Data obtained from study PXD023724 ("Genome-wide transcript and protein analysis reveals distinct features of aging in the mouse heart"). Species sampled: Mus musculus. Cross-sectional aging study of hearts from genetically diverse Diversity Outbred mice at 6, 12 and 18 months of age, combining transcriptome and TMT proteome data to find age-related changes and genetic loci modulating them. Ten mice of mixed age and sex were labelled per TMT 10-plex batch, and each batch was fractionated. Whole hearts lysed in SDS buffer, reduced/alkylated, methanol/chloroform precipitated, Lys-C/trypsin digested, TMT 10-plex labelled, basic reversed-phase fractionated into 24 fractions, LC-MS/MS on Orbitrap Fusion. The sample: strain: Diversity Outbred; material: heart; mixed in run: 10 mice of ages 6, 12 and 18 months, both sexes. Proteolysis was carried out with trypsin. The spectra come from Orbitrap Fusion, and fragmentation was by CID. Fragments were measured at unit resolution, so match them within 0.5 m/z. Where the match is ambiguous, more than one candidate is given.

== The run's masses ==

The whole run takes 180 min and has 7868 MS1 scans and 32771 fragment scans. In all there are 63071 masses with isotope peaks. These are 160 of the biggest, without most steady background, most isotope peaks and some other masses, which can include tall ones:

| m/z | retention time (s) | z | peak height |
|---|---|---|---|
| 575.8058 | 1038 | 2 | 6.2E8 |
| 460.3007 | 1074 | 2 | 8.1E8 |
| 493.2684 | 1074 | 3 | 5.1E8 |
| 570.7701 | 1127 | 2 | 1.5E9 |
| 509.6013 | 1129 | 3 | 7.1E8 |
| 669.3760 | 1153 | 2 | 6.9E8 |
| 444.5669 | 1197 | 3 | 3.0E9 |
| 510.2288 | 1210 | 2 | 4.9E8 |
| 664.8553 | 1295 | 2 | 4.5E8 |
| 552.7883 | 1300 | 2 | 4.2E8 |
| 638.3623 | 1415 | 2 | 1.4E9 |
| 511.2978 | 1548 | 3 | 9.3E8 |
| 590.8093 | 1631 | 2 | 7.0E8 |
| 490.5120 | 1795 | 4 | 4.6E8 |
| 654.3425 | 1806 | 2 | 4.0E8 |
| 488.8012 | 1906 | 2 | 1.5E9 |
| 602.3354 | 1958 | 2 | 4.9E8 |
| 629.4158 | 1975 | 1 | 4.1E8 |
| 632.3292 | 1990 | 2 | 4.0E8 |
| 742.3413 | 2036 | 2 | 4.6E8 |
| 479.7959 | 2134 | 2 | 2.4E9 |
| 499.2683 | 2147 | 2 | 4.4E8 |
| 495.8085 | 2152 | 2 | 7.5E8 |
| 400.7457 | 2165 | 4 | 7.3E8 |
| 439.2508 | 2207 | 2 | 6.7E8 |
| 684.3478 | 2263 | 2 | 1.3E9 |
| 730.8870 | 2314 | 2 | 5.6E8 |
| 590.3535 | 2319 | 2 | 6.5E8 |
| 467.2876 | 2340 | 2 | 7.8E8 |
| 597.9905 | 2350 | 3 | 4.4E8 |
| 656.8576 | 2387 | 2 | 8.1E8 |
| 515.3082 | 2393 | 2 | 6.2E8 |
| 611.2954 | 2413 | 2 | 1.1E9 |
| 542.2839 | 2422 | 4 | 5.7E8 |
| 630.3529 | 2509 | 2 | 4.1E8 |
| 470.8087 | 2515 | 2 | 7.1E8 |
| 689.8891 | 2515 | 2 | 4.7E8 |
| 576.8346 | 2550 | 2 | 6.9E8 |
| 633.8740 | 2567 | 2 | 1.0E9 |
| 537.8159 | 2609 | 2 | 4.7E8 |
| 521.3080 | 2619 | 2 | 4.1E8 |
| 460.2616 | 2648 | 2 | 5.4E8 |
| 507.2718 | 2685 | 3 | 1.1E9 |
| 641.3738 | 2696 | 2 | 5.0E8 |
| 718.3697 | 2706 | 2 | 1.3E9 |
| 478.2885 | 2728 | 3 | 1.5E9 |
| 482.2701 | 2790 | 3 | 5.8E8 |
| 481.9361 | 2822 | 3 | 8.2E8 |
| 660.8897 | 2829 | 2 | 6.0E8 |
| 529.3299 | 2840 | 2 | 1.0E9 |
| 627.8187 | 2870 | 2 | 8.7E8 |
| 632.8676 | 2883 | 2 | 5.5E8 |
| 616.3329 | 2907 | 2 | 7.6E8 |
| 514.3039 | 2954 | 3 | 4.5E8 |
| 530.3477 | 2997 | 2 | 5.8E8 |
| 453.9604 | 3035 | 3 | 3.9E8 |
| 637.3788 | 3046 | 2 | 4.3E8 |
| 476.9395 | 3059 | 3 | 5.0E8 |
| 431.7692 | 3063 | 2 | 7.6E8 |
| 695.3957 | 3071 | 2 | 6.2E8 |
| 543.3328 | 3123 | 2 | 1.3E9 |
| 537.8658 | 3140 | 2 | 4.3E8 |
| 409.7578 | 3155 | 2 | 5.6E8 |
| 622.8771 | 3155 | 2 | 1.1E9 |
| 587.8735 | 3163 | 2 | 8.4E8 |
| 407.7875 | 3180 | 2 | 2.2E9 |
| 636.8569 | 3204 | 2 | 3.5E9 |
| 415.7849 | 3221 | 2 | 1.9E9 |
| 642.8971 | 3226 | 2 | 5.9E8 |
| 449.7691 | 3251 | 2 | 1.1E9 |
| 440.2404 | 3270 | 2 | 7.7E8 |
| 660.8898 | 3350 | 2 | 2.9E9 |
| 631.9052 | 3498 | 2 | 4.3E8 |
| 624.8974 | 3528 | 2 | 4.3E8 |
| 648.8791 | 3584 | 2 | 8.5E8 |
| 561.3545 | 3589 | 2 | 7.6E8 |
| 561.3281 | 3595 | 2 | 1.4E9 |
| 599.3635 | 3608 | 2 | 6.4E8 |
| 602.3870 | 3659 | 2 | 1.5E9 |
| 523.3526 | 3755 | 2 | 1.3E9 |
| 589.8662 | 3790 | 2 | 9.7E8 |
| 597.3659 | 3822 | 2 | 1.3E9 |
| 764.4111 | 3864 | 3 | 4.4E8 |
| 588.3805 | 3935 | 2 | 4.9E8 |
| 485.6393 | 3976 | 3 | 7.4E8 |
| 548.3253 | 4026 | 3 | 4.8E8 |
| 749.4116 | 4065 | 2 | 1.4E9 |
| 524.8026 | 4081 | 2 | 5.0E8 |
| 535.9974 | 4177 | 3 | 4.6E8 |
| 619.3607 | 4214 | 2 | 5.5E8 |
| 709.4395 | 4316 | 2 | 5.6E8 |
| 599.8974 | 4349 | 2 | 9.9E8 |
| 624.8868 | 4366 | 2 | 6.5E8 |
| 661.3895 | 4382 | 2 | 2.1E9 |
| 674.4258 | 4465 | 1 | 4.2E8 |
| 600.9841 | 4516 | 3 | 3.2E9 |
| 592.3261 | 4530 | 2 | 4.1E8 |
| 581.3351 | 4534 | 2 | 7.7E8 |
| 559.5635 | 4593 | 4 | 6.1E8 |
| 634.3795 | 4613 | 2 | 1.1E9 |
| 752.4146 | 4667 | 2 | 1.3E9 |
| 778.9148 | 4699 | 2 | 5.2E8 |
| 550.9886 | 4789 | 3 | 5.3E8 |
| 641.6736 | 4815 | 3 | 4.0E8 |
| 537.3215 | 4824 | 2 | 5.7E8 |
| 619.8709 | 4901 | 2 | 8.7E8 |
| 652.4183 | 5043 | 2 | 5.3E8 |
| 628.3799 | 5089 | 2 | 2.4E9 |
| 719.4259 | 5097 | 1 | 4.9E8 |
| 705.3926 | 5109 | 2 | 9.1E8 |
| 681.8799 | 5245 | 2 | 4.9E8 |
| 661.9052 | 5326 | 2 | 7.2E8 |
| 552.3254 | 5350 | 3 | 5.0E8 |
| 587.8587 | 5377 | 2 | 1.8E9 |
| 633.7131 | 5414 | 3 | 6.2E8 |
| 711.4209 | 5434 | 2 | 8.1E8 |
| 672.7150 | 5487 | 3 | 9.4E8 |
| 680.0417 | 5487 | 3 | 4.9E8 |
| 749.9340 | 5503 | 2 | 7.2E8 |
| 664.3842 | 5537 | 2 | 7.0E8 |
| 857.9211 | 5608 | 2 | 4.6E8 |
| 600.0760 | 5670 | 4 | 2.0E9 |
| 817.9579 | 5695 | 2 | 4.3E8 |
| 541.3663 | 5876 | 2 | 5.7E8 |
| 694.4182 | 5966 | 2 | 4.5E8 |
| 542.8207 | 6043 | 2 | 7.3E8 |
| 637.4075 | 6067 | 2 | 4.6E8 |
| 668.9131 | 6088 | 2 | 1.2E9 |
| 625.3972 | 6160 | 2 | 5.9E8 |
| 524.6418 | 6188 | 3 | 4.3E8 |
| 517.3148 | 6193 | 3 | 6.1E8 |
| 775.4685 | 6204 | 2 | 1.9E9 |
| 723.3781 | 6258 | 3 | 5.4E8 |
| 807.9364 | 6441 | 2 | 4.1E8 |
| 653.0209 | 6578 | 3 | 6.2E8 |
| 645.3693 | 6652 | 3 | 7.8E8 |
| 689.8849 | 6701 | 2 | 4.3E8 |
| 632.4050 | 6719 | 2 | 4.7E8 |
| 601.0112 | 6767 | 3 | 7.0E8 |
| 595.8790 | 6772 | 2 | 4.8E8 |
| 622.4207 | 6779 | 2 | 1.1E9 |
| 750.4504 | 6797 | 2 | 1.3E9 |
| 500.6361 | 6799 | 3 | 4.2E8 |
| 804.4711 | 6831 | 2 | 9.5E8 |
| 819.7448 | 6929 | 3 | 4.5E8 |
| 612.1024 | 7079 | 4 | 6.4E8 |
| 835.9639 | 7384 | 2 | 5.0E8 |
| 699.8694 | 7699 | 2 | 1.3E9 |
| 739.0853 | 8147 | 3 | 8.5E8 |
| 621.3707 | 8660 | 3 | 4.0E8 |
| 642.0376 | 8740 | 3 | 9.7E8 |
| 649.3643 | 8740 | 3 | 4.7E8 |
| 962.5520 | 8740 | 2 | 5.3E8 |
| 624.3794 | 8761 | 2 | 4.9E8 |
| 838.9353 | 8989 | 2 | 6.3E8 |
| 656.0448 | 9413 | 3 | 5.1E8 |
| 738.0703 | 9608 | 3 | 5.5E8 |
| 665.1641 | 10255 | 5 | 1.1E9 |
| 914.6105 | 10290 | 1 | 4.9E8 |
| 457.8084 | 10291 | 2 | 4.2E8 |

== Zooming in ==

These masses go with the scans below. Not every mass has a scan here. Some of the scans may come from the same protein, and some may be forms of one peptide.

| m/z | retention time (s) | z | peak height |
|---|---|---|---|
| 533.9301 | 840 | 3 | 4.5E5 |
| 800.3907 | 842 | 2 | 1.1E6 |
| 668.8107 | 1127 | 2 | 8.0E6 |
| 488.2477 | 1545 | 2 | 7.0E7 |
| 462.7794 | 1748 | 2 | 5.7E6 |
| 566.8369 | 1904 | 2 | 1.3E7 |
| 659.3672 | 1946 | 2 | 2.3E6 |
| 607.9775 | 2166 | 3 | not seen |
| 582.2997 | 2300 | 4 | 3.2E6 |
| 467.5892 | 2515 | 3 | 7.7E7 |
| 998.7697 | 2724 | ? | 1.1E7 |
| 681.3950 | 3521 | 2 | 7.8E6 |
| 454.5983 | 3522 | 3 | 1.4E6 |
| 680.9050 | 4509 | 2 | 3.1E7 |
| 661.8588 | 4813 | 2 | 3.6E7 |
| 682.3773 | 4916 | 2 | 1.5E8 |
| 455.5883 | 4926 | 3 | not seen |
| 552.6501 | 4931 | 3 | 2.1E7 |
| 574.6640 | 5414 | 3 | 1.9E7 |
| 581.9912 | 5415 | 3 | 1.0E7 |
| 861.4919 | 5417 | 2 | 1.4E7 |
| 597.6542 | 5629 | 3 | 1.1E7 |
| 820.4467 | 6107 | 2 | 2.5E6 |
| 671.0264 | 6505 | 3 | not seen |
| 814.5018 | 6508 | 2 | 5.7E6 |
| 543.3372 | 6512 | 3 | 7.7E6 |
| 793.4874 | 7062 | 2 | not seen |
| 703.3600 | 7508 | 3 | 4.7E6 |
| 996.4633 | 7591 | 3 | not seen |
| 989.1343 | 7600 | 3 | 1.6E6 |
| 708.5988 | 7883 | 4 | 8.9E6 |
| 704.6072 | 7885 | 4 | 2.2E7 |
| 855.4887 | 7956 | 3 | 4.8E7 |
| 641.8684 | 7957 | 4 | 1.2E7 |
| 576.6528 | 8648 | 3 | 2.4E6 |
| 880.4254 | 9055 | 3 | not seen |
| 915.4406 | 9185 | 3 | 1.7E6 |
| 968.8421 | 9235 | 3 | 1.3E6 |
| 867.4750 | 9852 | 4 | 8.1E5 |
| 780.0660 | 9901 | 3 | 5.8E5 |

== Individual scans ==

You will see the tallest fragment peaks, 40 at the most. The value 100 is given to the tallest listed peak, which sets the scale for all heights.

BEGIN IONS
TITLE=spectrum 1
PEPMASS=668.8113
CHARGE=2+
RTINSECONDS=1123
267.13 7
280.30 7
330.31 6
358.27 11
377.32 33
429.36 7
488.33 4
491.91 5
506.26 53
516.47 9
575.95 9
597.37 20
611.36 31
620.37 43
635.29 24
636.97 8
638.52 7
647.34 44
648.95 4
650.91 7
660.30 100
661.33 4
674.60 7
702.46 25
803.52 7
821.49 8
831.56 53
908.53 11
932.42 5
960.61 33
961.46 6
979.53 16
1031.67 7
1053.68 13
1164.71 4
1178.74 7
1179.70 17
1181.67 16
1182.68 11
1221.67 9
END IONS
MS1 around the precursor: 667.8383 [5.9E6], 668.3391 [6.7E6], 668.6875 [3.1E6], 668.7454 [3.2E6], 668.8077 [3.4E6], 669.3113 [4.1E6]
Best hit: unassigned

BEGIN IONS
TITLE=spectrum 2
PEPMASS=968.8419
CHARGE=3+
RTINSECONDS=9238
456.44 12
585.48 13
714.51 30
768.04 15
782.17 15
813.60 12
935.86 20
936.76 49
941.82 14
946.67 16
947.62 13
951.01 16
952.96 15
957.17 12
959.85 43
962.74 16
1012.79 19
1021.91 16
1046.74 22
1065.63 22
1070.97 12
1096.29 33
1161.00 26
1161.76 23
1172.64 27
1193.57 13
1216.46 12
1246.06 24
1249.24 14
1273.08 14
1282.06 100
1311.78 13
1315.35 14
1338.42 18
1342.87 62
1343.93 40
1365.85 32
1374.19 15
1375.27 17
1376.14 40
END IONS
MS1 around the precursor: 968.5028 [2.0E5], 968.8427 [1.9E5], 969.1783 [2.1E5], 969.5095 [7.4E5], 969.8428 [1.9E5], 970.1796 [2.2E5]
Best hit: [TMT6plex]-LLEEVQAC[Carbamidomethyl]FSRPPSVVVSC[Carbamidomethyl]AGITR
Confidence: secure
Next best: -
Identified fragments:
- 962.74: y9
- 1246.06: y12
- 1342.87: y13
- 1046.74: y19++
- 1096.29: y20++
- 1161.00: y21++
- 1282.06: y23++
- 456.44: b2
- 585.48: b3
- 714.51: b4
- 813.60: b5
- 941.82: b6
- 1012.79: b7
- 1172.64: b8
- 782.17: b11++
- 1021.91: b16++
- 1315.35: b22++
- 1365.85: b23++
- 1216.46: y22-H2O++
- 1343.93: y13 iso1

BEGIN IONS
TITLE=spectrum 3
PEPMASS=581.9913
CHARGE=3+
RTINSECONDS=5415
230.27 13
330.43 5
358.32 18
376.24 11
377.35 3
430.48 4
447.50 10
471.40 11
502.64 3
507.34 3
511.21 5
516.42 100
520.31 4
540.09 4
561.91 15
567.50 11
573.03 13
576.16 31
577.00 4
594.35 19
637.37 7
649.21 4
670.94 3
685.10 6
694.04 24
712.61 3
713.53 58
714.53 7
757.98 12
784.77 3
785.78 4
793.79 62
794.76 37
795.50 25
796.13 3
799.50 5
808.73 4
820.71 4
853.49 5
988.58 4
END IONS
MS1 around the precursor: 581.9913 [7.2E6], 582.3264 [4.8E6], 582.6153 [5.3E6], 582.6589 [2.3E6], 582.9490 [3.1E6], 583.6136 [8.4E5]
Best hit: [TMT6plex]-QLIEATNEFAK[TMT6plex] + a sodium ion in place of a proton (+21.982 Da) (site open)
Confidence: probable
Next best: -
Identified fragments:
- 376.24: y1
- 447.50: y2
- 594.35: y3
- 516.42: y7++
- 637.37: y9++
- 694.04: y10++
- 358.32: b1
- 471.40: b2
- 713.53: b4
- 330.43: a1
- 377.35: y1 iso1
- 714.53: b4 iso1

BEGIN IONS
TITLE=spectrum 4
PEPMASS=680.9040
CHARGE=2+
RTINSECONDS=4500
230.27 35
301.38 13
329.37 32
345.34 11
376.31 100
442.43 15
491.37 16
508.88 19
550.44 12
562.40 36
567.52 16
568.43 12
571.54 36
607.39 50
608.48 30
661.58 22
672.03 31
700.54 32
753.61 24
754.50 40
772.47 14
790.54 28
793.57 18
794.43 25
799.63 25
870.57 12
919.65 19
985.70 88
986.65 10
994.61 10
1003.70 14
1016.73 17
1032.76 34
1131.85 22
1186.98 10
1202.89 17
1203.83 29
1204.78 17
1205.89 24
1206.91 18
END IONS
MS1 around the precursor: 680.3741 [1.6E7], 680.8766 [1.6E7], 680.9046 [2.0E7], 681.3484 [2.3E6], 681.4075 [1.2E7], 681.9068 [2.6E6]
Best hit: [TMT6plex]-VLEEVADK[TMT6plex]
Confidence: secure
Next best: -
Identified fragments:
- 376.31: y1
- 491.37: y2
- 562.40: y3
- 661.58: y4
- 790.54: y5
- 919.65: y6
- 1032.76: y7
- 329.37: b1
- 442.43: b2
- 571.54: b3
- 700.54: b4
- 799.63: b5
- 870.57: b6
- 985.70: b7
- 301.38: a1
- 672.03: precursor-H2O++
- 986.65: b7 iso1

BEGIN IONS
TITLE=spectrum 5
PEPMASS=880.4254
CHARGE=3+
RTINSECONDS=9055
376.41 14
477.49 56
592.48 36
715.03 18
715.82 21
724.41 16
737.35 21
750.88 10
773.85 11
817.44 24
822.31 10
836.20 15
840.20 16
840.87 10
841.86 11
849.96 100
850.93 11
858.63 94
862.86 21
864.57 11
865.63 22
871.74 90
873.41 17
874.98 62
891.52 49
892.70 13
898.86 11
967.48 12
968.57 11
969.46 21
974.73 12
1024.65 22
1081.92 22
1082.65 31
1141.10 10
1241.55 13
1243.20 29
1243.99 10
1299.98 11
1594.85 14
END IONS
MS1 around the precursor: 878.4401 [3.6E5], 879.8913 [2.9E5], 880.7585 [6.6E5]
Best hit: [TMT6plex]-GYFNEELSEILSDPSDDTK[TMT6plex] plus a sodium ion in place of a proton (+21.982 Da), site not determined
Confidence: uncertain
Next best: -
Identified fragments:
- 376.41: y1
- 477.49: y2
- 592.48: y3
- 891.52: y6
- 836.20: y13++
- 969.46: b6
- 1082.65: b7
- 773.85: b11++
- 817.44: b12++
- 1024.65: b16++
- 1081.92: b17++
- 892.70: y6 iso1

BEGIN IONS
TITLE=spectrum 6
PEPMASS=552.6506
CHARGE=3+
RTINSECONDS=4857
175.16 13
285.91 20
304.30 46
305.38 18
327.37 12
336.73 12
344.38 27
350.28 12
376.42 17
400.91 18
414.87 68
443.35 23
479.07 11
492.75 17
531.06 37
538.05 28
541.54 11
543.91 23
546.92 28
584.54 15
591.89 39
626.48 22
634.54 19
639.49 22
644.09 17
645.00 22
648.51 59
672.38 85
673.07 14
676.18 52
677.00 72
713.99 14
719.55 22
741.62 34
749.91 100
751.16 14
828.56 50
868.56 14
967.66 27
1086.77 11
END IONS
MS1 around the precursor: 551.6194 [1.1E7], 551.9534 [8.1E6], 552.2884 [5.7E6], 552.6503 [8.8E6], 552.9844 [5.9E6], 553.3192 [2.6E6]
Best hit: [TMT6plex]-IAREEGVPTLWR
Confidence: secure
Next best: -
Identified fragments:
- 175.16: y1
- 672.38: y5
- 336.73: y5++
- 1086.77: y9
- 543.91: y9++
- 285.91: b3++
- 350.28: b4++
- 443.35: b6++
- 492.75: b7++
- 541.54: b8++
- 591.89: b9++
- 648.51: b10++
- 741.62: b11++
- 639.49: b10-H2O++
- 414.87: y7++ or b5++
- 828.56: y7 or b5
- 546.92: precursor-H2O+++

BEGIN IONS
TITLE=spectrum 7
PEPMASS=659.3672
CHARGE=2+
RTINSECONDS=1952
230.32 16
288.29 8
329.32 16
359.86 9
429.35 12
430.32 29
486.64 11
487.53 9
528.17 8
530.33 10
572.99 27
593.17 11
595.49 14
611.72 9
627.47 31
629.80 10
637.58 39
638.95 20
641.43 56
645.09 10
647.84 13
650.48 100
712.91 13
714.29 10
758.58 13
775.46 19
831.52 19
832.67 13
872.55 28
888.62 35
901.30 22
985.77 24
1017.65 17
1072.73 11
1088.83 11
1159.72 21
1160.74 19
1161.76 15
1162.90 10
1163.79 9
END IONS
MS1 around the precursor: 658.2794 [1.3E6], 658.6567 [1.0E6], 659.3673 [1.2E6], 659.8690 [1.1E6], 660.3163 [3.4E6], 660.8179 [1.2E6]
Best hit: [TMT6plex]-AELSQNISAR
Confidence: secure
Next best: -
Identified fragments:
- 775.46: y7
- 888.62: y8
- 1017.65: y9
- 430.32: b2
- 758.58: b5
- 872.55: b6
- 985.77: b7
- 1072.73: b8
- 429.35: y4-NH3
- 650.48: precursor-H2O++

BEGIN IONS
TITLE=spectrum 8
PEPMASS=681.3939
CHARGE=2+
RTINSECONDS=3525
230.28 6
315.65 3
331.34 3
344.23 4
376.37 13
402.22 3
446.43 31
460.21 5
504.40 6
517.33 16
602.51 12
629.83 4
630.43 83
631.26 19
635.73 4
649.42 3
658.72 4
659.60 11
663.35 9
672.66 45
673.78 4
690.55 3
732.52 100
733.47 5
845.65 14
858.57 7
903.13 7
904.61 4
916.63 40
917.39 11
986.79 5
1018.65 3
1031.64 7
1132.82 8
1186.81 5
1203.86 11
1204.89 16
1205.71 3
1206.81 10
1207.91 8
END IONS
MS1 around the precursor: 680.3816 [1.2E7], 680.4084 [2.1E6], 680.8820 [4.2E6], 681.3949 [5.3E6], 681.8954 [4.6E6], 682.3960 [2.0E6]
Best hit: [TMT6plex]-TDALPMQK[TMT6plex]
Confidence: secure
Next best: -
Identified fragments:
- 376.37: y1
- 504.40: y2
- 732.52: y4
- 845.65: y5
- 916.63: y6
- 1031.64: y7
- 331.34: b1
- 446.43: b2
- 517.33: b3
- 630.43: b4
- 858.57: b6
- 986.79: b7
- 602.51: a4
- 672.66: precursor-H2O++
- 631.26: b4 iso1
- 733.47: y4 iso1

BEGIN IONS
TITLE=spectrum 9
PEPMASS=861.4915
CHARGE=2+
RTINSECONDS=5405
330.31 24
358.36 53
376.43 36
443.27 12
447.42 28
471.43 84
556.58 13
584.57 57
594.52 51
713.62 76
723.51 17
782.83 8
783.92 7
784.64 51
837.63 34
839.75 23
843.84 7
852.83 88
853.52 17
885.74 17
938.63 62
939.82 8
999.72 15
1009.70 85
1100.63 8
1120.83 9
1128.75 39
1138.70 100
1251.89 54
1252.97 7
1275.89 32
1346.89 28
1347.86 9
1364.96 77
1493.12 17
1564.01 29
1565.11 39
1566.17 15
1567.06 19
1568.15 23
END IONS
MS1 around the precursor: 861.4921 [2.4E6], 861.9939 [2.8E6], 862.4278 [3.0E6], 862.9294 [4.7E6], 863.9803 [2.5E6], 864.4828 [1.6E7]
Relative to scan 3, this peptide measures about 21.98 Da lighter. The peaks in common include that scan's b1, b2, b4, y1, y2 and y3.
Best hit: [TMT6plex]-QLIEATNEFAK[TMT6plex]
Confidence: secure
Next best: -
Identified fragments:
- 376.43: y1
- 447.42: y2
- 594.52: y3
- 723.51: y4
- 837.63: y5
- 938.63: y6
- 1009.70: y7
- 1138.70: y8
- 1251.89: y9
- 1364.96: y10
- 358.36: b1
- 471.43: b2
- 584.57: b3
- 713.62: b4
- 784.64: b5
- 885.74: b6
- 999.72: b7
- 1128.75: b8
- 1275.89: b9
- 1346.89: b10
- 1120.83: y8-H2O
- 330.31: a1
- 556.58: a3
- 852.83: precursor-H2O++
- 939.82: y6 iso1
- 1252.97: y9 iso1

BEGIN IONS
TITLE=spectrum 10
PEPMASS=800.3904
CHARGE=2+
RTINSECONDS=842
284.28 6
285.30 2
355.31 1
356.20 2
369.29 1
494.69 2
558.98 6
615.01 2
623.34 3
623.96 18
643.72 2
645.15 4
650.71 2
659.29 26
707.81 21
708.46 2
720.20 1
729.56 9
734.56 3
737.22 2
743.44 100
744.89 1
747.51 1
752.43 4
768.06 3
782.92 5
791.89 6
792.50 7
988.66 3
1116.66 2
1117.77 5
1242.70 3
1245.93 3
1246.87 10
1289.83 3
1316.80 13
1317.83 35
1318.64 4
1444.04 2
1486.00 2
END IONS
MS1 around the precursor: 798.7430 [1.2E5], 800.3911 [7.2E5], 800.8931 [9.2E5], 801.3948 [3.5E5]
Best hit: [TMT6plex]-ERQASGEEEAPAP
Confidence: probable
Next best: -
Identified fragments:
- 284.28: y3
- 355.31: y4
- 1116.66: b8
- 558.98: b8++
- 1245.93: b9
- 1316.80: b10
- 659.29: b10++
- 707.81: b11++

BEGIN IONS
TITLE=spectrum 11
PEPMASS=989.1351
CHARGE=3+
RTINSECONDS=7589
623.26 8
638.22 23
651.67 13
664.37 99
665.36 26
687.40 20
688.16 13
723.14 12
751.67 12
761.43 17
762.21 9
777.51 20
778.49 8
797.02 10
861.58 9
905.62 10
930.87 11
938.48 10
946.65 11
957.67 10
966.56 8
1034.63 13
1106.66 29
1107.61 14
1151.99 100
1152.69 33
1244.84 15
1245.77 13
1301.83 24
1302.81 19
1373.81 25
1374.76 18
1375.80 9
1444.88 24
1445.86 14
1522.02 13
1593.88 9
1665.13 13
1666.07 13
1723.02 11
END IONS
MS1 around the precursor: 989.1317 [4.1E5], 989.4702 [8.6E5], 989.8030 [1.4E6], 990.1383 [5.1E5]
Best hit: [TMT6plex]-YFYDQC[Carbamidomethyl]PAVAGYGPIEQLPDYNR
Confidence: probable
Next best: -
Identified fragments:
- 664.37: y5
- 777.51: y6
- 905.62: y7
- 1034.63: y8
- 1244.84: y10
- 623.26: y10++
- 1301.83: y11
- 651.67: y11++
- 1522.02: y13
- 761.43: y13++
- 797.02: y14++
- 930.87: y17++
- 946.65: b5
- 1106.66: b6
- 1373.81: b9
- 1444.88: b10
- 723.14: b10++
- 751.67: b11++
- 861.58: b13++
- 966.56: b15++
- 1151.99: b18++
- 957.67: b15-H2O++
- 665.36: y5 iso1
- 778.49: y6 iso1
- 1107.61: b6 iso1
- 1245.77: y10 iso1
- 1302.81: y11 iso1
- 1374.76: b9 iso1
- 1445.86: b10 iso1

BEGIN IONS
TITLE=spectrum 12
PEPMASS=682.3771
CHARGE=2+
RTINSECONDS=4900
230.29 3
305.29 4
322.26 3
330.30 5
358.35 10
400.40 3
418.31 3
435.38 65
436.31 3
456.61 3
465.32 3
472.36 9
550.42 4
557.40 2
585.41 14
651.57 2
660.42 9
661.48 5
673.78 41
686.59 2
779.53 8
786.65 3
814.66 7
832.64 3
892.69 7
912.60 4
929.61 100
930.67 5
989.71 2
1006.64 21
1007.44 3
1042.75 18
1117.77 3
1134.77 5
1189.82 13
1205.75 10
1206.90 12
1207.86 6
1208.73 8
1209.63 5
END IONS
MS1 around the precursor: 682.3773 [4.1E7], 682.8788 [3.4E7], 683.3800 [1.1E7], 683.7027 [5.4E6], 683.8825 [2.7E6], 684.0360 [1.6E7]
Best hit: [TMT6plex]-QNLTQDLFR
Confidence: secure
Next best: -
Identified fragments:
- 322.26: y2
- 435.38: y3
- 550.42: y4
- 779.53: y6
- 892.69: y7
- 1006.64: y8
- 358.35: b1
- 472.36: b2
- 585.41: b3
- 686.59: b4
- 814.66: b5
- 929.61: b6
- 1042.75: b7
- 1189.82: b8
- 305.29: y2-NH3
- 418.31: y3-NH3
- 660.42: y5-H2O
- 989.71: y8-NH3
- 912.60: b6-NH3
- 330.30: a1
- 557.40: a3
- 786.65: a5
- 673.78: precursor-H2O++
- 436.31: y3 iso1
- 930.67: b6 iso1
- 1007.44: y8 iso1

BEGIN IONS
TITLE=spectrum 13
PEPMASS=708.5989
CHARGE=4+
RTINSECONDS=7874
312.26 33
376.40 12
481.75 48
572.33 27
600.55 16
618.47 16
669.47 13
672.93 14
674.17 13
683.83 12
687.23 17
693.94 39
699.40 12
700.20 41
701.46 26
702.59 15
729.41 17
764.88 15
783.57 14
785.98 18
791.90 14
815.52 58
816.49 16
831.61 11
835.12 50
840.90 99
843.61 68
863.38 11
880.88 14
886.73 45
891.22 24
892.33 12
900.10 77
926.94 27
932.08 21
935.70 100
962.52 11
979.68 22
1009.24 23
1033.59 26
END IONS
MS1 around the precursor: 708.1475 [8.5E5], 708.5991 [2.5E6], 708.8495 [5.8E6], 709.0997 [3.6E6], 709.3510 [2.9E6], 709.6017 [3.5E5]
Best hit: unassigned

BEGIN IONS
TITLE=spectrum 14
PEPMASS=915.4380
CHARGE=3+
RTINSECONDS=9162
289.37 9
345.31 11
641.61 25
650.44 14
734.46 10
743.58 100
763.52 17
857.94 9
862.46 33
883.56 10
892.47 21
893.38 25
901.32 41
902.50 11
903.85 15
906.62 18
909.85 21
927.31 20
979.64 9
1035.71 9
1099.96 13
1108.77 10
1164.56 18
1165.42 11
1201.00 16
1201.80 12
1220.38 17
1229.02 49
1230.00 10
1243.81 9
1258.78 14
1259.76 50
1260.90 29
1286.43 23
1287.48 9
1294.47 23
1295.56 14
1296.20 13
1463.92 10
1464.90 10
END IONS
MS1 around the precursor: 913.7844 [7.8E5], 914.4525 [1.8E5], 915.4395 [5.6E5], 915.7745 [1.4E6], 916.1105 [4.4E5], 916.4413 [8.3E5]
Best hit: [TMT6plex]-DFSALESQLQDTQELLQEENR, carrying a sodium ion in place of a proton (+21.982 Da) at an undetermined site
Confidence: uncertain
Next best: -
Identified fragments:
- 289.37: y2
- 901.32: y7
- 1259.76: y10
- 927.31: y15++
- 1201.00: y20++
- 345.31: b1
- 650.44: b4
- 763.52: b5
- 892.47: b6
- 743.58: b11++
- 857.94: b13++
- 1035.71: b16++
- 1099.96: b17++
- 1164.56: b18++
- 1229.02: b19++
- 734.46: b11-H2O++
- 883.56: y14++ or y7-H2O
- 909.85: precursor-H2O+++
- 902.50: y7 iso1
- 1260.90: y10 iso1

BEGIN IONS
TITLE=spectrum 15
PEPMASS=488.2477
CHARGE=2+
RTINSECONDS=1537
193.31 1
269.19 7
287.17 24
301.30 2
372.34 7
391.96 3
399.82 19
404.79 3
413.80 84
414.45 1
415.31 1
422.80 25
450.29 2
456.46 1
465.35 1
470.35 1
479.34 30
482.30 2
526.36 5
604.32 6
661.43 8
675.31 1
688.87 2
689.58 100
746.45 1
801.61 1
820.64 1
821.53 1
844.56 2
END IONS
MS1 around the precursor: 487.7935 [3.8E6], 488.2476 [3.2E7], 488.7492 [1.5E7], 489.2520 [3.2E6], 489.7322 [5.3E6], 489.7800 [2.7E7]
Best hit: [TMT6plex]-AAPGYHM
Confidence: secure
Next best: -
Identified fragments:
- 287.17: y2
- 450.29: y3
- 604.32: y5
- 301.30: b1
- 372.34: b2
- 526.36: b4
- 689.58: b5
- 413.80: b6++
- 269.19: y2-H2O
- 404.79: b6-H2O++
- 661.43: a5
- 479.34: precursor-H2O++

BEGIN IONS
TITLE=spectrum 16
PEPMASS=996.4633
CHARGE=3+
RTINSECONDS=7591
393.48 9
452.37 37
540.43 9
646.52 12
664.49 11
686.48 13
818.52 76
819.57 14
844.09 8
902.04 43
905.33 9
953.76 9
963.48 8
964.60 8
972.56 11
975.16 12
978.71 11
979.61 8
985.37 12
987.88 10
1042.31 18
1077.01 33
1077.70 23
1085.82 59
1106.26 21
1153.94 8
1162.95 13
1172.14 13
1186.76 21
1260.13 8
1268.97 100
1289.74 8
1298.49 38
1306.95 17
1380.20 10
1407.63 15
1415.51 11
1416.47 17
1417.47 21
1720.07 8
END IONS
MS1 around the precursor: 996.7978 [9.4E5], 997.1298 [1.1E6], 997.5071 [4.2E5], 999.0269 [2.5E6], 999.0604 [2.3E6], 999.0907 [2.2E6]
Best hit: none found

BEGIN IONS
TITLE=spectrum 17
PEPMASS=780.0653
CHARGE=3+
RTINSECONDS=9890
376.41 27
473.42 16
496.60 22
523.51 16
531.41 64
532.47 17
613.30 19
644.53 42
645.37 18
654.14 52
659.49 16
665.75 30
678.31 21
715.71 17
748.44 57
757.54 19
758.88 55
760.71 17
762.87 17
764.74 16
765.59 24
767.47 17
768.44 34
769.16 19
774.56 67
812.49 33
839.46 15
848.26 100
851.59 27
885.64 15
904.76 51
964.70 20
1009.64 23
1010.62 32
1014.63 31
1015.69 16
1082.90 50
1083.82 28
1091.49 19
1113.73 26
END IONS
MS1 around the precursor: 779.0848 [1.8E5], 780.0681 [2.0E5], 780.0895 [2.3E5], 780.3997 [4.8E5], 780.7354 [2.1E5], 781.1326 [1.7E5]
Best hit: [TMT6plex]-INSC[Carbamidomethyl]FSAN[Deamidated]TVEQIIENLR
Confidence: uncertain
Next best: [TMT6plex]-IN[Deamidated]SC[Carbamidomethyl]FSANTVEQIIENLR, outside chance
The fragments leave the site open.
Identified fragments, assuming the first:
- 531.41: y4
- 644.53: y5
- 757.54: y6
- 885.64: y7
- 1014.63: y8
- 1113.73: y9
- 665.75: y11++
- 851.59: b5
- 1009.64: b7
- 613.30: b9++
- 848.26: b13++
- 904.76: b14++
- 1082.90: b17++
- 654.14: b10-H2O++
- 774.56: precursor-H2O+++
- 532.47: y4 iso1
- 645.37: y5 iso1
- 1015.69: y8 iso1

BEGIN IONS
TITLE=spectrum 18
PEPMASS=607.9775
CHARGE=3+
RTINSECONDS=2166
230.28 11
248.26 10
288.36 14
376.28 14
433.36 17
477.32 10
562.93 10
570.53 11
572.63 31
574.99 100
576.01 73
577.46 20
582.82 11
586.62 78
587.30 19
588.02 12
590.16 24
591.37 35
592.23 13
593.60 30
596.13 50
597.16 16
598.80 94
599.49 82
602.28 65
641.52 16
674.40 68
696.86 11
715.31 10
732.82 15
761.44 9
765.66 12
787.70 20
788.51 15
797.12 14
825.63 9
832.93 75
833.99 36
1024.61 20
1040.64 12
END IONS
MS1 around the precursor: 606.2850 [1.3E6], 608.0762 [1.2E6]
Best hit: [TMT6plex]-ASNGDAWVEAHGK[TMT6plex], carrying a sodium ion in place of a proton (+21.982 Da) at an undetermined site
Confidence: probable
Next best: -
Identified fragments:
- 376.28: y1
- 433.36: y2
- 570.53: y3
- 641.52: y4
- 574.99: y8++
- 761.44: y12++
- 674.40: b5
- 591.37: b9++
- 602.28: precursor-H2O+++

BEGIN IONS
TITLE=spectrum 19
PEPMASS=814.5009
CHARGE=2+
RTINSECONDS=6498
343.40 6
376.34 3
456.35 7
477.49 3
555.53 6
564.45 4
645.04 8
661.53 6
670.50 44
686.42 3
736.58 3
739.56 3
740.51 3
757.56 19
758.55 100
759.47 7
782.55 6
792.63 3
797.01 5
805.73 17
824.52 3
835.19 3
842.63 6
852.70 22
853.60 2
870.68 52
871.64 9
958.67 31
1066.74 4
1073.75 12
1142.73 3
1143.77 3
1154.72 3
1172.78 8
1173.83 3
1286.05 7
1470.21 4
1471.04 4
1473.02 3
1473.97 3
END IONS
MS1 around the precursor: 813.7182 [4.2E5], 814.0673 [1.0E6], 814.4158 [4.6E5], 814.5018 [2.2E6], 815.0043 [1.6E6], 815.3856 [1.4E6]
Best hit: [TMT6plex]-LLVDSLPPSTK[TMT6plex]
Confidence: secure
Next best: -
Identified fragments:
- 376.34: y1
- 477.49: y2
- 564.45: y3
- 661.53: y4
- 758.55: y5
- 871.64: y6
- 958.67: y7
- 1073.75: y8
- 1172.78: y9
- 343.40: b1
- 456.35: b2
- 555.53: b3
- 670.50: b4
- 757.56: b5
- 870.68: b6
- 1154.72: y9-H2O
- 739.56: b5-H2O
- 852.70: b6-H2O
- 842.63: a6
- 805.73: precursor-H2O++
- 759.47: y5 iso1
- 1173.83: y9 iso1

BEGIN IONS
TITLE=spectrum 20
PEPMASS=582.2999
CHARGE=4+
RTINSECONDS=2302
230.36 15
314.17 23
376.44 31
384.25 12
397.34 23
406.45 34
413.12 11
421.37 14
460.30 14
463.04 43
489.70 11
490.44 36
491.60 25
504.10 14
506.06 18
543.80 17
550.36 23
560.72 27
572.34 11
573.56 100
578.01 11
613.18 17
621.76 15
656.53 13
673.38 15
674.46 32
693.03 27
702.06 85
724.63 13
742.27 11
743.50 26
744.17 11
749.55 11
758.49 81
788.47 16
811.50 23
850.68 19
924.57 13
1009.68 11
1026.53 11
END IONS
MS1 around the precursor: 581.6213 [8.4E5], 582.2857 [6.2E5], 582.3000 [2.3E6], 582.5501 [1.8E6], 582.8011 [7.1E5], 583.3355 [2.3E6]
Best hit: [TMT6plex]-TEITHLGTC[Carbamidomethyl]QDVN[Deamidated]HNK[TMT6plex]
Confidence: probable
Next best: -
Identified fragments:
- 376.44: y1
- 490.44: y2
- 742.27: y4
- 421.37: y5++
- 673.38: y9++
- 702.06: y10++
- 758.49: y11++
- 460.30: b2
- 573.56: b3
- 674.46: b4
- 811.50: b5
- 406.45: b5++
- 924.57: b6
- 463.04: b6++
- 743.50: b11++
- 850.68: b13++
- 656.53: b4-H2O
- 613.18: b9-H2O++ or b14+++
- 578.01: precursor-H2O++++

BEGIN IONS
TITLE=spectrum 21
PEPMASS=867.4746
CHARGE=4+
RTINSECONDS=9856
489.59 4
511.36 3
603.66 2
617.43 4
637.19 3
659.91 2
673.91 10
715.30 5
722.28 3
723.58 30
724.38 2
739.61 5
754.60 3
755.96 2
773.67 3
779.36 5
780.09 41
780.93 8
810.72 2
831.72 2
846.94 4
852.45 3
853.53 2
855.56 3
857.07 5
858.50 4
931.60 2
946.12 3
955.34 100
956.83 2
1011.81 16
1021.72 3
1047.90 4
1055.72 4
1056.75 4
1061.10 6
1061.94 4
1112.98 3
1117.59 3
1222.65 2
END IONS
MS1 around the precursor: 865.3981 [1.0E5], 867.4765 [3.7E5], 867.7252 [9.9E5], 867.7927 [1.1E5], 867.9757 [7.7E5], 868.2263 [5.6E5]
Best hit: [TMT6plex]-HIADLAGNPDLVLPVPAFNVIN[Deamidated]GGSHAGNK[TMT6plex]
Confidence: uncertain
Next best: [TMT6plex]-HIADLAGNPDLVLPVPAFN[Deamidated]VINGGSHAGNK[TMT6plex], outside chance; [TMT6plex]-HIADLAGNPDLVLPVPAFNVINGGSHAGN[Deamidated]K[TMT6plex], outside chance
The fragments leave the site open.
Identified fragments, assuming the first:
- 857.07: y15++
- 955.34: y17++
- 1011.81: y18++
- 1061.10: y19++
- 1117.59: y20++
- 779.36: b5
- 1021.72: b8
- 673.91: b11++
- 723.58: b12++
- 780.09: b13++

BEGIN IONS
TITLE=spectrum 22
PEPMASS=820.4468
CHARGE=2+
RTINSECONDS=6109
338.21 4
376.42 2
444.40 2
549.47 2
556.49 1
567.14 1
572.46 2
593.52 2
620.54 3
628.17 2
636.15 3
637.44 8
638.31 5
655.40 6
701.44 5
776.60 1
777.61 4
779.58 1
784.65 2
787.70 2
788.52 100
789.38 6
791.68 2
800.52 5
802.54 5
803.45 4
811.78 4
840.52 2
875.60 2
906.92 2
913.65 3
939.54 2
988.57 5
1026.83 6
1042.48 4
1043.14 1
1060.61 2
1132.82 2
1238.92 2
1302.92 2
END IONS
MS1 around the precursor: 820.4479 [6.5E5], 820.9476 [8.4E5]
Best hit: [TMT6plex]-TLQEVLIM[Oxidation]EYR
Confidence: probable
Next best: -
Identified fragments:
- 338.21: y2
- 840.52: y6
- 655.40: y10++
- 444.40: b2
- 572.46: b3
- 701.44: b4
- 800.52: b5
- 913.65: b6
- 1026.83: b7
- 1302.92: b9

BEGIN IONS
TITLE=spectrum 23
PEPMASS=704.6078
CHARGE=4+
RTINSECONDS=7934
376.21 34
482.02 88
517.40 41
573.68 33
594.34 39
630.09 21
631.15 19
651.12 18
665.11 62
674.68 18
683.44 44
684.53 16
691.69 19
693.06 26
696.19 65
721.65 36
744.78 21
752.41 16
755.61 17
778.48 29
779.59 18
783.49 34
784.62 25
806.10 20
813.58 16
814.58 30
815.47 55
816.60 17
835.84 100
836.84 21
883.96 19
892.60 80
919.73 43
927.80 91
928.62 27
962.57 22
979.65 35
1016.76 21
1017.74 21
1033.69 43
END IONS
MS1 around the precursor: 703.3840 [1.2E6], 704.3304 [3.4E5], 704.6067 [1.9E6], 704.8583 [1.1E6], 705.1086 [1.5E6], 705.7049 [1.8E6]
Best hit: [TMT6plex]-EVNENFAIDLIAQQPVNEVEHR and a sodium ion in place of a proton (+21.982 Da), position not fixed by the fragments
Confidence: uncertain
Next best: -
Identified fragments:
- 665.11: y11++
- 721.65: y12++
- 835.84: y14++
- 927.80: y16++
- 815.47: b5
- 962.57: b6
- 1033.69: b7
- 744.78: b11++
- 683.44: b4-H2O
- 684.53: b4-H2O iso1
- 816.60: b5 iso1

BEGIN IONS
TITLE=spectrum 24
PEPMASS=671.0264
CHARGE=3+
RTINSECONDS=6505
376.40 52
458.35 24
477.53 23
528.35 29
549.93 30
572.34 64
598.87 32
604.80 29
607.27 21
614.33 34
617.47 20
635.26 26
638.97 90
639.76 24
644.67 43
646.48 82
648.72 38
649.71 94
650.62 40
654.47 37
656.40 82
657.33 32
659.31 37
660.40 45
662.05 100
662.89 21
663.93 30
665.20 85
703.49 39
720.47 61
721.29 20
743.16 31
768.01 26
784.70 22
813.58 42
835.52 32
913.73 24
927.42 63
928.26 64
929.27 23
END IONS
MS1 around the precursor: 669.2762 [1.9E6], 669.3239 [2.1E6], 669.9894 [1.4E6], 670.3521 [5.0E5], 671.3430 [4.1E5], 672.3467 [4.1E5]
Best hit: [TMT6plex]-IAQLEEQLDNETK[TMT6plex], carrying a sodium ion in place of a proton (+21.982 Da) at an undetermined site
Confidence: uncertain
Next best: -
Identified fragments:
- 376.40: y1
- 720.47: y4
- 549.93: y7++
- 614.33: y8++
- 784.70: b5
- 913.73: b6
- 646.48: b9++
- 703.49: b10++
- 768.01: b11++
- 477.53: y2 or y6-NH3++
- 665.20: precursor-H2O+++
- 721.29: y4 iso1

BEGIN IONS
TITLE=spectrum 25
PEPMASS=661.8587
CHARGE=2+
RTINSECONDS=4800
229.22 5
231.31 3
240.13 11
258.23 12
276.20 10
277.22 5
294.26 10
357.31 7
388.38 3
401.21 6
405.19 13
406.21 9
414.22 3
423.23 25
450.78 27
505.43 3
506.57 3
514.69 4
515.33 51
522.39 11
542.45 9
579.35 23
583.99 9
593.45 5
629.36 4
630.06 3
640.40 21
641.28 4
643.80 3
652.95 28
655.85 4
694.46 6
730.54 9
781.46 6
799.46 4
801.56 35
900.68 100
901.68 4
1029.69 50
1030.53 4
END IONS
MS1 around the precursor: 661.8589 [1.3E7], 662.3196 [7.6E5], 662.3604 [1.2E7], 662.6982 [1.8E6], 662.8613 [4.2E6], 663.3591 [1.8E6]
Best hit: [TMT6plex]-ALQSTAVEQF
Confidence: secure
Next best: -
Identified fragments:
- 294.26: y2
- 423.23: y3
- 522.39: y4
- 593.45: y5
- 694.46: y6
- 781.46: y7
- 542.45: b3
- 629.36: b4
- 730.54: b5
- 801.56: b6
- 900.68: b7
- 1029.69: b8
- 276.20: y2-H2O
- 405.19: y3-H2O
- 505.43: y4-NH3
- 652.95: precursor-H2O++
- 901.68: b7 iso1
- 1030.53: b8 iso1

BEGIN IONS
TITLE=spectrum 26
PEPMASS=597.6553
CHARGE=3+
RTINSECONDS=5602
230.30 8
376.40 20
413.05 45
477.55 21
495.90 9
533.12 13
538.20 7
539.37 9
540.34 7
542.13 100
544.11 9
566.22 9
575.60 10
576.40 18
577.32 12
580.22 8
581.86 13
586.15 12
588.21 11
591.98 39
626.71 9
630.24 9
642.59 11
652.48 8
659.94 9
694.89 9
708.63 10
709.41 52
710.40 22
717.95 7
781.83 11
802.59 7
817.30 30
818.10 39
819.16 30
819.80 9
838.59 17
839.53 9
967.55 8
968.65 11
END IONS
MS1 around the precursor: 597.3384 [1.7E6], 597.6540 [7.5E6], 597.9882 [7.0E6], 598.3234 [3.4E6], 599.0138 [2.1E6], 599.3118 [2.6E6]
Best hit: [TMT6plex]-NSYDEEIISLK[TMT6plex] with a sodium ion in place of a proton (+21.982 Da) (unlocalised)
Confidence: probable
Next best: -
Identified fragments:
- 376.40: y1
- 802.59: y5
- 477.55: y6++
- 542.13: y7++
- 709.41: b4
- 838.59: b5
- 708.63: b10++
- 533.12: y7-H2O++
- 576.40: y3 or b3-H2O
- 591.98: precursor-H2O+++
- 710.40: b4 iso1
- 839.53: b5 iso1

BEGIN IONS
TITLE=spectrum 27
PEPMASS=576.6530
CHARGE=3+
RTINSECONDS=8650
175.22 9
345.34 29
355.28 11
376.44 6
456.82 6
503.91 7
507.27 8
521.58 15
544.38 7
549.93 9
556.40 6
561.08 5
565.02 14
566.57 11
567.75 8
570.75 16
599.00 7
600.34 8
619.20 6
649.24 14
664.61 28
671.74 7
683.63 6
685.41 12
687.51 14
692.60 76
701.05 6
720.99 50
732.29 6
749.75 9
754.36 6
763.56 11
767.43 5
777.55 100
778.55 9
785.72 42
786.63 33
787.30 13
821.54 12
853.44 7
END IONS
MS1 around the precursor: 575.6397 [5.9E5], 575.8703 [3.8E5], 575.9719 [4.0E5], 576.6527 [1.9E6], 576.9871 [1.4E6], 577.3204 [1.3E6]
Best hit: [TMT6plex]-DYGVLLESAGIALR plus a sodium ion in place of a proton (+21.982 Da), site not determined
Confidence: probable
Next best: -
Identified fragments:
- 175.22: y1
- 687.51: y7
- 692.60: y13++
- 345.34: b1
- 664.61: b4
- 521.58: b7++
- 565.02: b8++
- 685.41: b11++
- 720.99: b12++
- 821.54: y8-NH3
- 683.63: y13-H2O++
- 777.55: b5 or b13++
- 570.75: precursor-H2O+++

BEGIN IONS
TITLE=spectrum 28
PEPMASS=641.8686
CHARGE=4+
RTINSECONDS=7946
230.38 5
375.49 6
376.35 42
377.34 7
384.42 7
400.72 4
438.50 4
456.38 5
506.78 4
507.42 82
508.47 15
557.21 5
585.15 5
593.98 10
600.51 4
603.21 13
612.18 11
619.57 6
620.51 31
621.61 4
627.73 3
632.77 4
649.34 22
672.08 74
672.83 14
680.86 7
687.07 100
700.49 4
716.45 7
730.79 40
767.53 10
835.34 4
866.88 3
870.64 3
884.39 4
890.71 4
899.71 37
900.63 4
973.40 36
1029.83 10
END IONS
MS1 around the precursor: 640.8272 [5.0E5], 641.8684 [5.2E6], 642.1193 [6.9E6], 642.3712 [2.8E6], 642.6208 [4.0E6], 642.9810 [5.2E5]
Compared with scan 4, the neutral mass is about 1203.65 Da heavier. Shared peaks include that scan's b4, b6 and y1.
Best hit: [TMT6plex]-VLEEVADK[TMT6plex]PQTEFLMK[TMT6plex]
Confidence: secure
Next best: -
Identified fragments:
- 376.35: y1
- 507.42: y2
- 620.51: y3
- 767.53: y4
- 384.42: y4++
- 612.18: y8++
- 700.49: b4
- 870.64: b6
- 672.08: b8++
- 835.34: b11++
- 899.71: b12++
- 973.40: b13++
- 1029.83: b14++
- 890.71: b12-H2O++
- 377.34: y1 iso1
- 508.47: y2 iso1
- 621.61: y3 iso1

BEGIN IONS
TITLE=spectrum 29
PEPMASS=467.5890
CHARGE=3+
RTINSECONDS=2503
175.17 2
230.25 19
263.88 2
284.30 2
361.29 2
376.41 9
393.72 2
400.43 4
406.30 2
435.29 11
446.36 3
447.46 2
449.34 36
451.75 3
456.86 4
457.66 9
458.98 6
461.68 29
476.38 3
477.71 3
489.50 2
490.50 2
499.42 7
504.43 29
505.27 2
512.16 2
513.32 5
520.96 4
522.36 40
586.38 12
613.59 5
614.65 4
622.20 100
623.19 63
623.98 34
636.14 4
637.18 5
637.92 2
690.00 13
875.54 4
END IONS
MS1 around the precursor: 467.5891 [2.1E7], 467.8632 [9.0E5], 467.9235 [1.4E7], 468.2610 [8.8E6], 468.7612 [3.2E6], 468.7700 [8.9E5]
Best hit: [TMT6plex]-MQLSGEGAK[TMT6plex] + a sodium ion in place of a proton (+21.982 Da) (site open)
Confidence: uncertain
Next best: -
Identified fragments:
- 376.41: y1
- 504.43: y3
- 400.43: y6++
- 456.86: y7++
- 520.96: y8++
- 361.29: b1
- 449.34: b6++
- 477.71: b7++
- 513.32: b8++
- 461.68: precursor-H2O+++
- 505.27: y3 iso1

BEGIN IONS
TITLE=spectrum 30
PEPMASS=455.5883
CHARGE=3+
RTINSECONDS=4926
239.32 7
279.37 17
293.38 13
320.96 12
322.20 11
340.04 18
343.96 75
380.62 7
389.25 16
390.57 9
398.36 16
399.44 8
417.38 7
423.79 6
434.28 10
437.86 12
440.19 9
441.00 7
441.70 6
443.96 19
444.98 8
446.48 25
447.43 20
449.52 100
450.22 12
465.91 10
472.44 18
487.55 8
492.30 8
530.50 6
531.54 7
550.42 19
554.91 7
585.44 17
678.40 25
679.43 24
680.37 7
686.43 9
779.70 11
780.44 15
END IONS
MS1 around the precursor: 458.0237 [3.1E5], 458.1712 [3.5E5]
Best hit: [TMT6plex]-QNLTQDLFR via the M+1 peak
Confidence: probable
Next best: -
Identified fragments:
- 550.42: y4
- 678.40: y5
- 340.04: y5++
- 390.57: y6++
- 472.44: b2
- 585.44: b3
- 686.43: b4
- 343.96: b4++
- 417.38: y3-H2O
- 449.52: precursor-H2O+++

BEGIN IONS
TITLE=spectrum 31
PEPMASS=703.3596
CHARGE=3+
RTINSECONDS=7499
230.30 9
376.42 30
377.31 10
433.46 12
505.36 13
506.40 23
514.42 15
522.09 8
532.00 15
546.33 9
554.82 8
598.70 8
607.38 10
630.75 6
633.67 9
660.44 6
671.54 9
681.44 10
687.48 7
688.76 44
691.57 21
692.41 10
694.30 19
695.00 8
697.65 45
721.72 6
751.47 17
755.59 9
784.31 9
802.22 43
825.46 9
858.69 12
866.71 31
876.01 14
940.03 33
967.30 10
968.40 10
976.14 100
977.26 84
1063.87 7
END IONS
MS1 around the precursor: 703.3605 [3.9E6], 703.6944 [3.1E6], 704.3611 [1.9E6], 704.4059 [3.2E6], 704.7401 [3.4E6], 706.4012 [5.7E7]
Best hit: [TMT6plex]-FETPGVMQFSVEEK[TMT6plex], carrying a sodium ion in place of a proton (+21.982 Da) at an undetermined site
Confidence: uncertain
Next best: -
Identified fragments:
- 376.42: y1
- 505.36: y2
- 755.59: y4
- 751.47: y11++
- 802.22: y12++
- 866.71: y13++
- 506.40: b2
- 607.38: b3
- 825.46: y5-NH3
- 687.48: b4-NH3
- 697.65: precursor-H2O+++

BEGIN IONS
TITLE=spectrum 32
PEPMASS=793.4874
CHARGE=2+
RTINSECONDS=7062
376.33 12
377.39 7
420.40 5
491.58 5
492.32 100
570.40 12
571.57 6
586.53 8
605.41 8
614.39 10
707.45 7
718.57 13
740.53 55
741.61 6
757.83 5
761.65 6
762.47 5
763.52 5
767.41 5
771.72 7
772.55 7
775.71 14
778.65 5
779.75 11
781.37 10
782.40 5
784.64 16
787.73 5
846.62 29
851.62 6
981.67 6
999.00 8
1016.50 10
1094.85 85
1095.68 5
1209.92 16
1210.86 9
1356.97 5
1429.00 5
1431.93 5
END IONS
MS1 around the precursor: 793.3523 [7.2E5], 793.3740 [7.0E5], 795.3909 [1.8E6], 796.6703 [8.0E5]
Best hit: [TMT6plex]-FN[Deamidated]IIQPGPIK[TMT6plex]
Confidence: secure
Next best: -
Identified fragments:
- 376.33: y1
- 586.53: y3
- 740.53: y5
- 981.67: y7
- 491.58: y7++
- 1094.85: y8
- 1209.92: y9
- 377.39: b1
- 492.32: b2
- 605.41: b3
- 718.57: b4
- 846.62: b5
- 1210.86: b9
- 851.62: y6-NH3
- 784.64: precursor-H2O++
- 741.61: y5 iso1
- 1095.68: y8 iso1

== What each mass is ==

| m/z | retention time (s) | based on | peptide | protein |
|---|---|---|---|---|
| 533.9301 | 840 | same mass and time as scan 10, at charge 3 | [TMT6plex]-ERQASGEEEAPAP | Spg7 |
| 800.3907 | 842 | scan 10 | [TMT6plex]-ERQASGEEEAPAP | Spg7 |
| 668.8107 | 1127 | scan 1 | unknown | - |
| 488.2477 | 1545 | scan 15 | [TMT6plex]-AAPGYHM | Pygb (or a close relative) |
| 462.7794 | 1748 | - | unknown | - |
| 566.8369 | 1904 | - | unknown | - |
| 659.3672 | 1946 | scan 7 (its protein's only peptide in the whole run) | [TMT6plex]-AELSQNISAR | Wdr11 (rests on one peptide) |
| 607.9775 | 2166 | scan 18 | [TMT6plex]-ASNGDAWVEAHGK[TMT6plex] and a sodium ion in place of a proton (+21.982 Da), position not fixed by the fragments | Hspa9 |
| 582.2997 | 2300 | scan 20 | [TMT6plex]-TEITHLGTC[Carbamidomethyl]QDVN[Deamidated]HNK[TMT6plex] | Dsp |
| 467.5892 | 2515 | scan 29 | [TMT6plex]-MQLSGEGAK[TMT6plex] with a sodium ion in place of a proton (+21.982 Da); the site is not settled (only a guess) | Slc25a11, if the peptide is right |
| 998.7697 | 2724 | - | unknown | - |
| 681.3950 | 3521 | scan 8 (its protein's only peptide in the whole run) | [TMT6plex]-TDALPMQK[TMT6plex] | Oma1 (rests on one peptide) |
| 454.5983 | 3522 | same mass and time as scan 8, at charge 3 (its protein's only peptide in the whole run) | [TMT6plex]-TDALPMQK[TMT6plex] | Oma1 (rests on one peptide) |
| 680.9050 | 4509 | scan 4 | [TMT6plex]-VLEEVADK[TMT6plex] | Trim72 |
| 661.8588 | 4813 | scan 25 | [TMT6plex]-ALQSTAVEQF | Coq8a |
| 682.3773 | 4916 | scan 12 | [TMT6plex]-QNLTQDLFR | Hibch |
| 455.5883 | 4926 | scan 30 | [TMT6plex]-QNLTQDLFR via the M+1 peak | Hibch |
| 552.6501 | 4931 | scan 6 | [TMT6plex]-IAREEGVPTLWR | Slc25a11 |
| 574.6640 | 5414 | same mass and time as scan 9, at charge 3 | [TMT6plex]-QLIEATNEFAK[TMT6plex] | Ccdc90b |
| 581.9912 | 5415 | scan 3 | [TMT6plex]-QLIEATNEFAK[TMT6plex] with a sodium ion in place of a proton (+21.982 Da) (unlocalised) | Ccdc90b |
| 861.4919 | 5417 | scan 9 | [TMT6plex]-QLIEATNEFAK[TMT6plex] | Ccdc90b |
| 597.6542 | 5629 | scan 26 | [TMT6plex]-NSYDEEIISLK[TMT6plex] with a sodium ion in place of a proton (+21.982 Da); the site is not settled | Dsp |
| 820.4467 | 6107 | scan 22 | [TMT6plex]-TLQEVLIM[Oxidation]EYR | Hibch |
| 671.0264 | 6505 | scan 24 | [TMT6plex]-IAQLEEQLDNETK[TMT6plex], carrying a sodium ion in place of a proton (+21.982 Da) at an undetermined site (only a guess) | Myh9, if the peptide is right |
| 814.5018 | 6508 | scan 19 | [TMT6plex]-LLVDSLPPSTK[TMT6plex] | Tln2 |
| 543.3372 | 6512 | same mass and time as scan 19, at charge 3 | [TMT6plex]-LLVDSLPPSTK[TMT6plex] | Tln2 |
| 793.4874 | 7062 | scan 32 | [TMT6plex]-FN[Deamidated]IIQPGPIK[TMT6plex] | Decr1 |
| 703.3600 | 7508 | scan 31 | [TMT6plex]-FETPGVMQFSVEEK[TMT6plex] and a sodium ion in place of a proton (+21.982 Da), position not fixed by the fragments (only a guess) | Ogdhl, if the peptide is right |
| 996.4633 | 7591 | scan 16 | unknown | - |
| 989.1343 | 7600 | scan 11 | [TMT6plex]-YFYDQC[Carbamidomethyl]PAVAGYGPIEQLPDYNR | Uqcrc1 |
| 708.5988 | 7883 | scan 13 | unknown | - |
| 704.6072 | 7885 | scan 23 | [TMT6plex]-EVNENFAIDLIAQQPVNEVEHR plus a sodium ion in place of a proton (+21.982 Da), site not determined (only a guess) | Ndufs6, if the peptide is right |
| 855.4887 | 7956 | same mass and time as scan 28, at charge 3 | [TMT6plex]-VLEEVADK[TMT6plex]PQTEFLMK[TMT6plex] | Trim72 |
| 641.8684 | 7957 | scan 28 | [TMT6plex]-VLEEVADK[TMT6plex]PQTEFLMK[TMT6plex] | Trim72 |
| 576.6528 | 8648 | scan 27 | [TMT6plex]-DYGVLLESAGIALR + a sodium ion in place of a proton (+21.982 Da) (site open) | Prdx3 |
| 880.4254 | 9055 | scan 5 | [TMT6plex]-GYFNEELSEILSDPSDDTK[TMT6plex] with a sodium ion in place of a proton (+21.982 Da) (unlocalised) (only a guess) | Dsp, if the peptide is right |
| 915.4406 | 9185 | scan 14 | [TMT6plex]-DFSALESQLQDTQELLQEENR, carrying a sodium ion in place of a proton (+21.982 Da) at an undetermined site (only a guess) | Myh9, if the peptide is right |
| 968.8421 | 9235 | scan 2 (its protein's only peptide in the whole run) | [TMT6plex]-LLEEVQAC[Carbamidomethyl]FSRPPSVVVSC[Carbamidomethyl]AGITR | Hsd17b8 (rests on one peptide) |
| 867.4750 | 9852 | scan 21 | [TMT6plex]-HIADLAGNPDLVLPVPAFNVIN[Deamidated]GGSHAGNK[TMT6plex] (site uncertain) | Eno3 |
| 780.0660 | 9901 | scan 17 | [TMT6plex]-INSC[Carbamidomethyl]FSAN[Deamidated]TVEQIIENLR (uncertain) | Hibch, if the peptide is right |

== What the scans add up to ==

- Scans 4 and 28: 2 peptides of Tripartite motif-containing protein 72 (Trim72, Q1XH17). These scans cover residues 225-240 of its 477 residues.
- Scans 12, 22 and 30: 2 peptides of 3-hydroxyisobutyryl-CoA hydrolase, mitochondrial (Hibch, Q8QZS1). These scans cover residues 110-118 and 320-330 of its 385 residues. Scan 17 may belong here too.
- Scans 20 and 26: 2 peptides of Desmoplakin (Dsp, E9Q557). These scans cover residues 650-665 and 1365-1375 of its 2883 residues. Scan 5 may belong here too.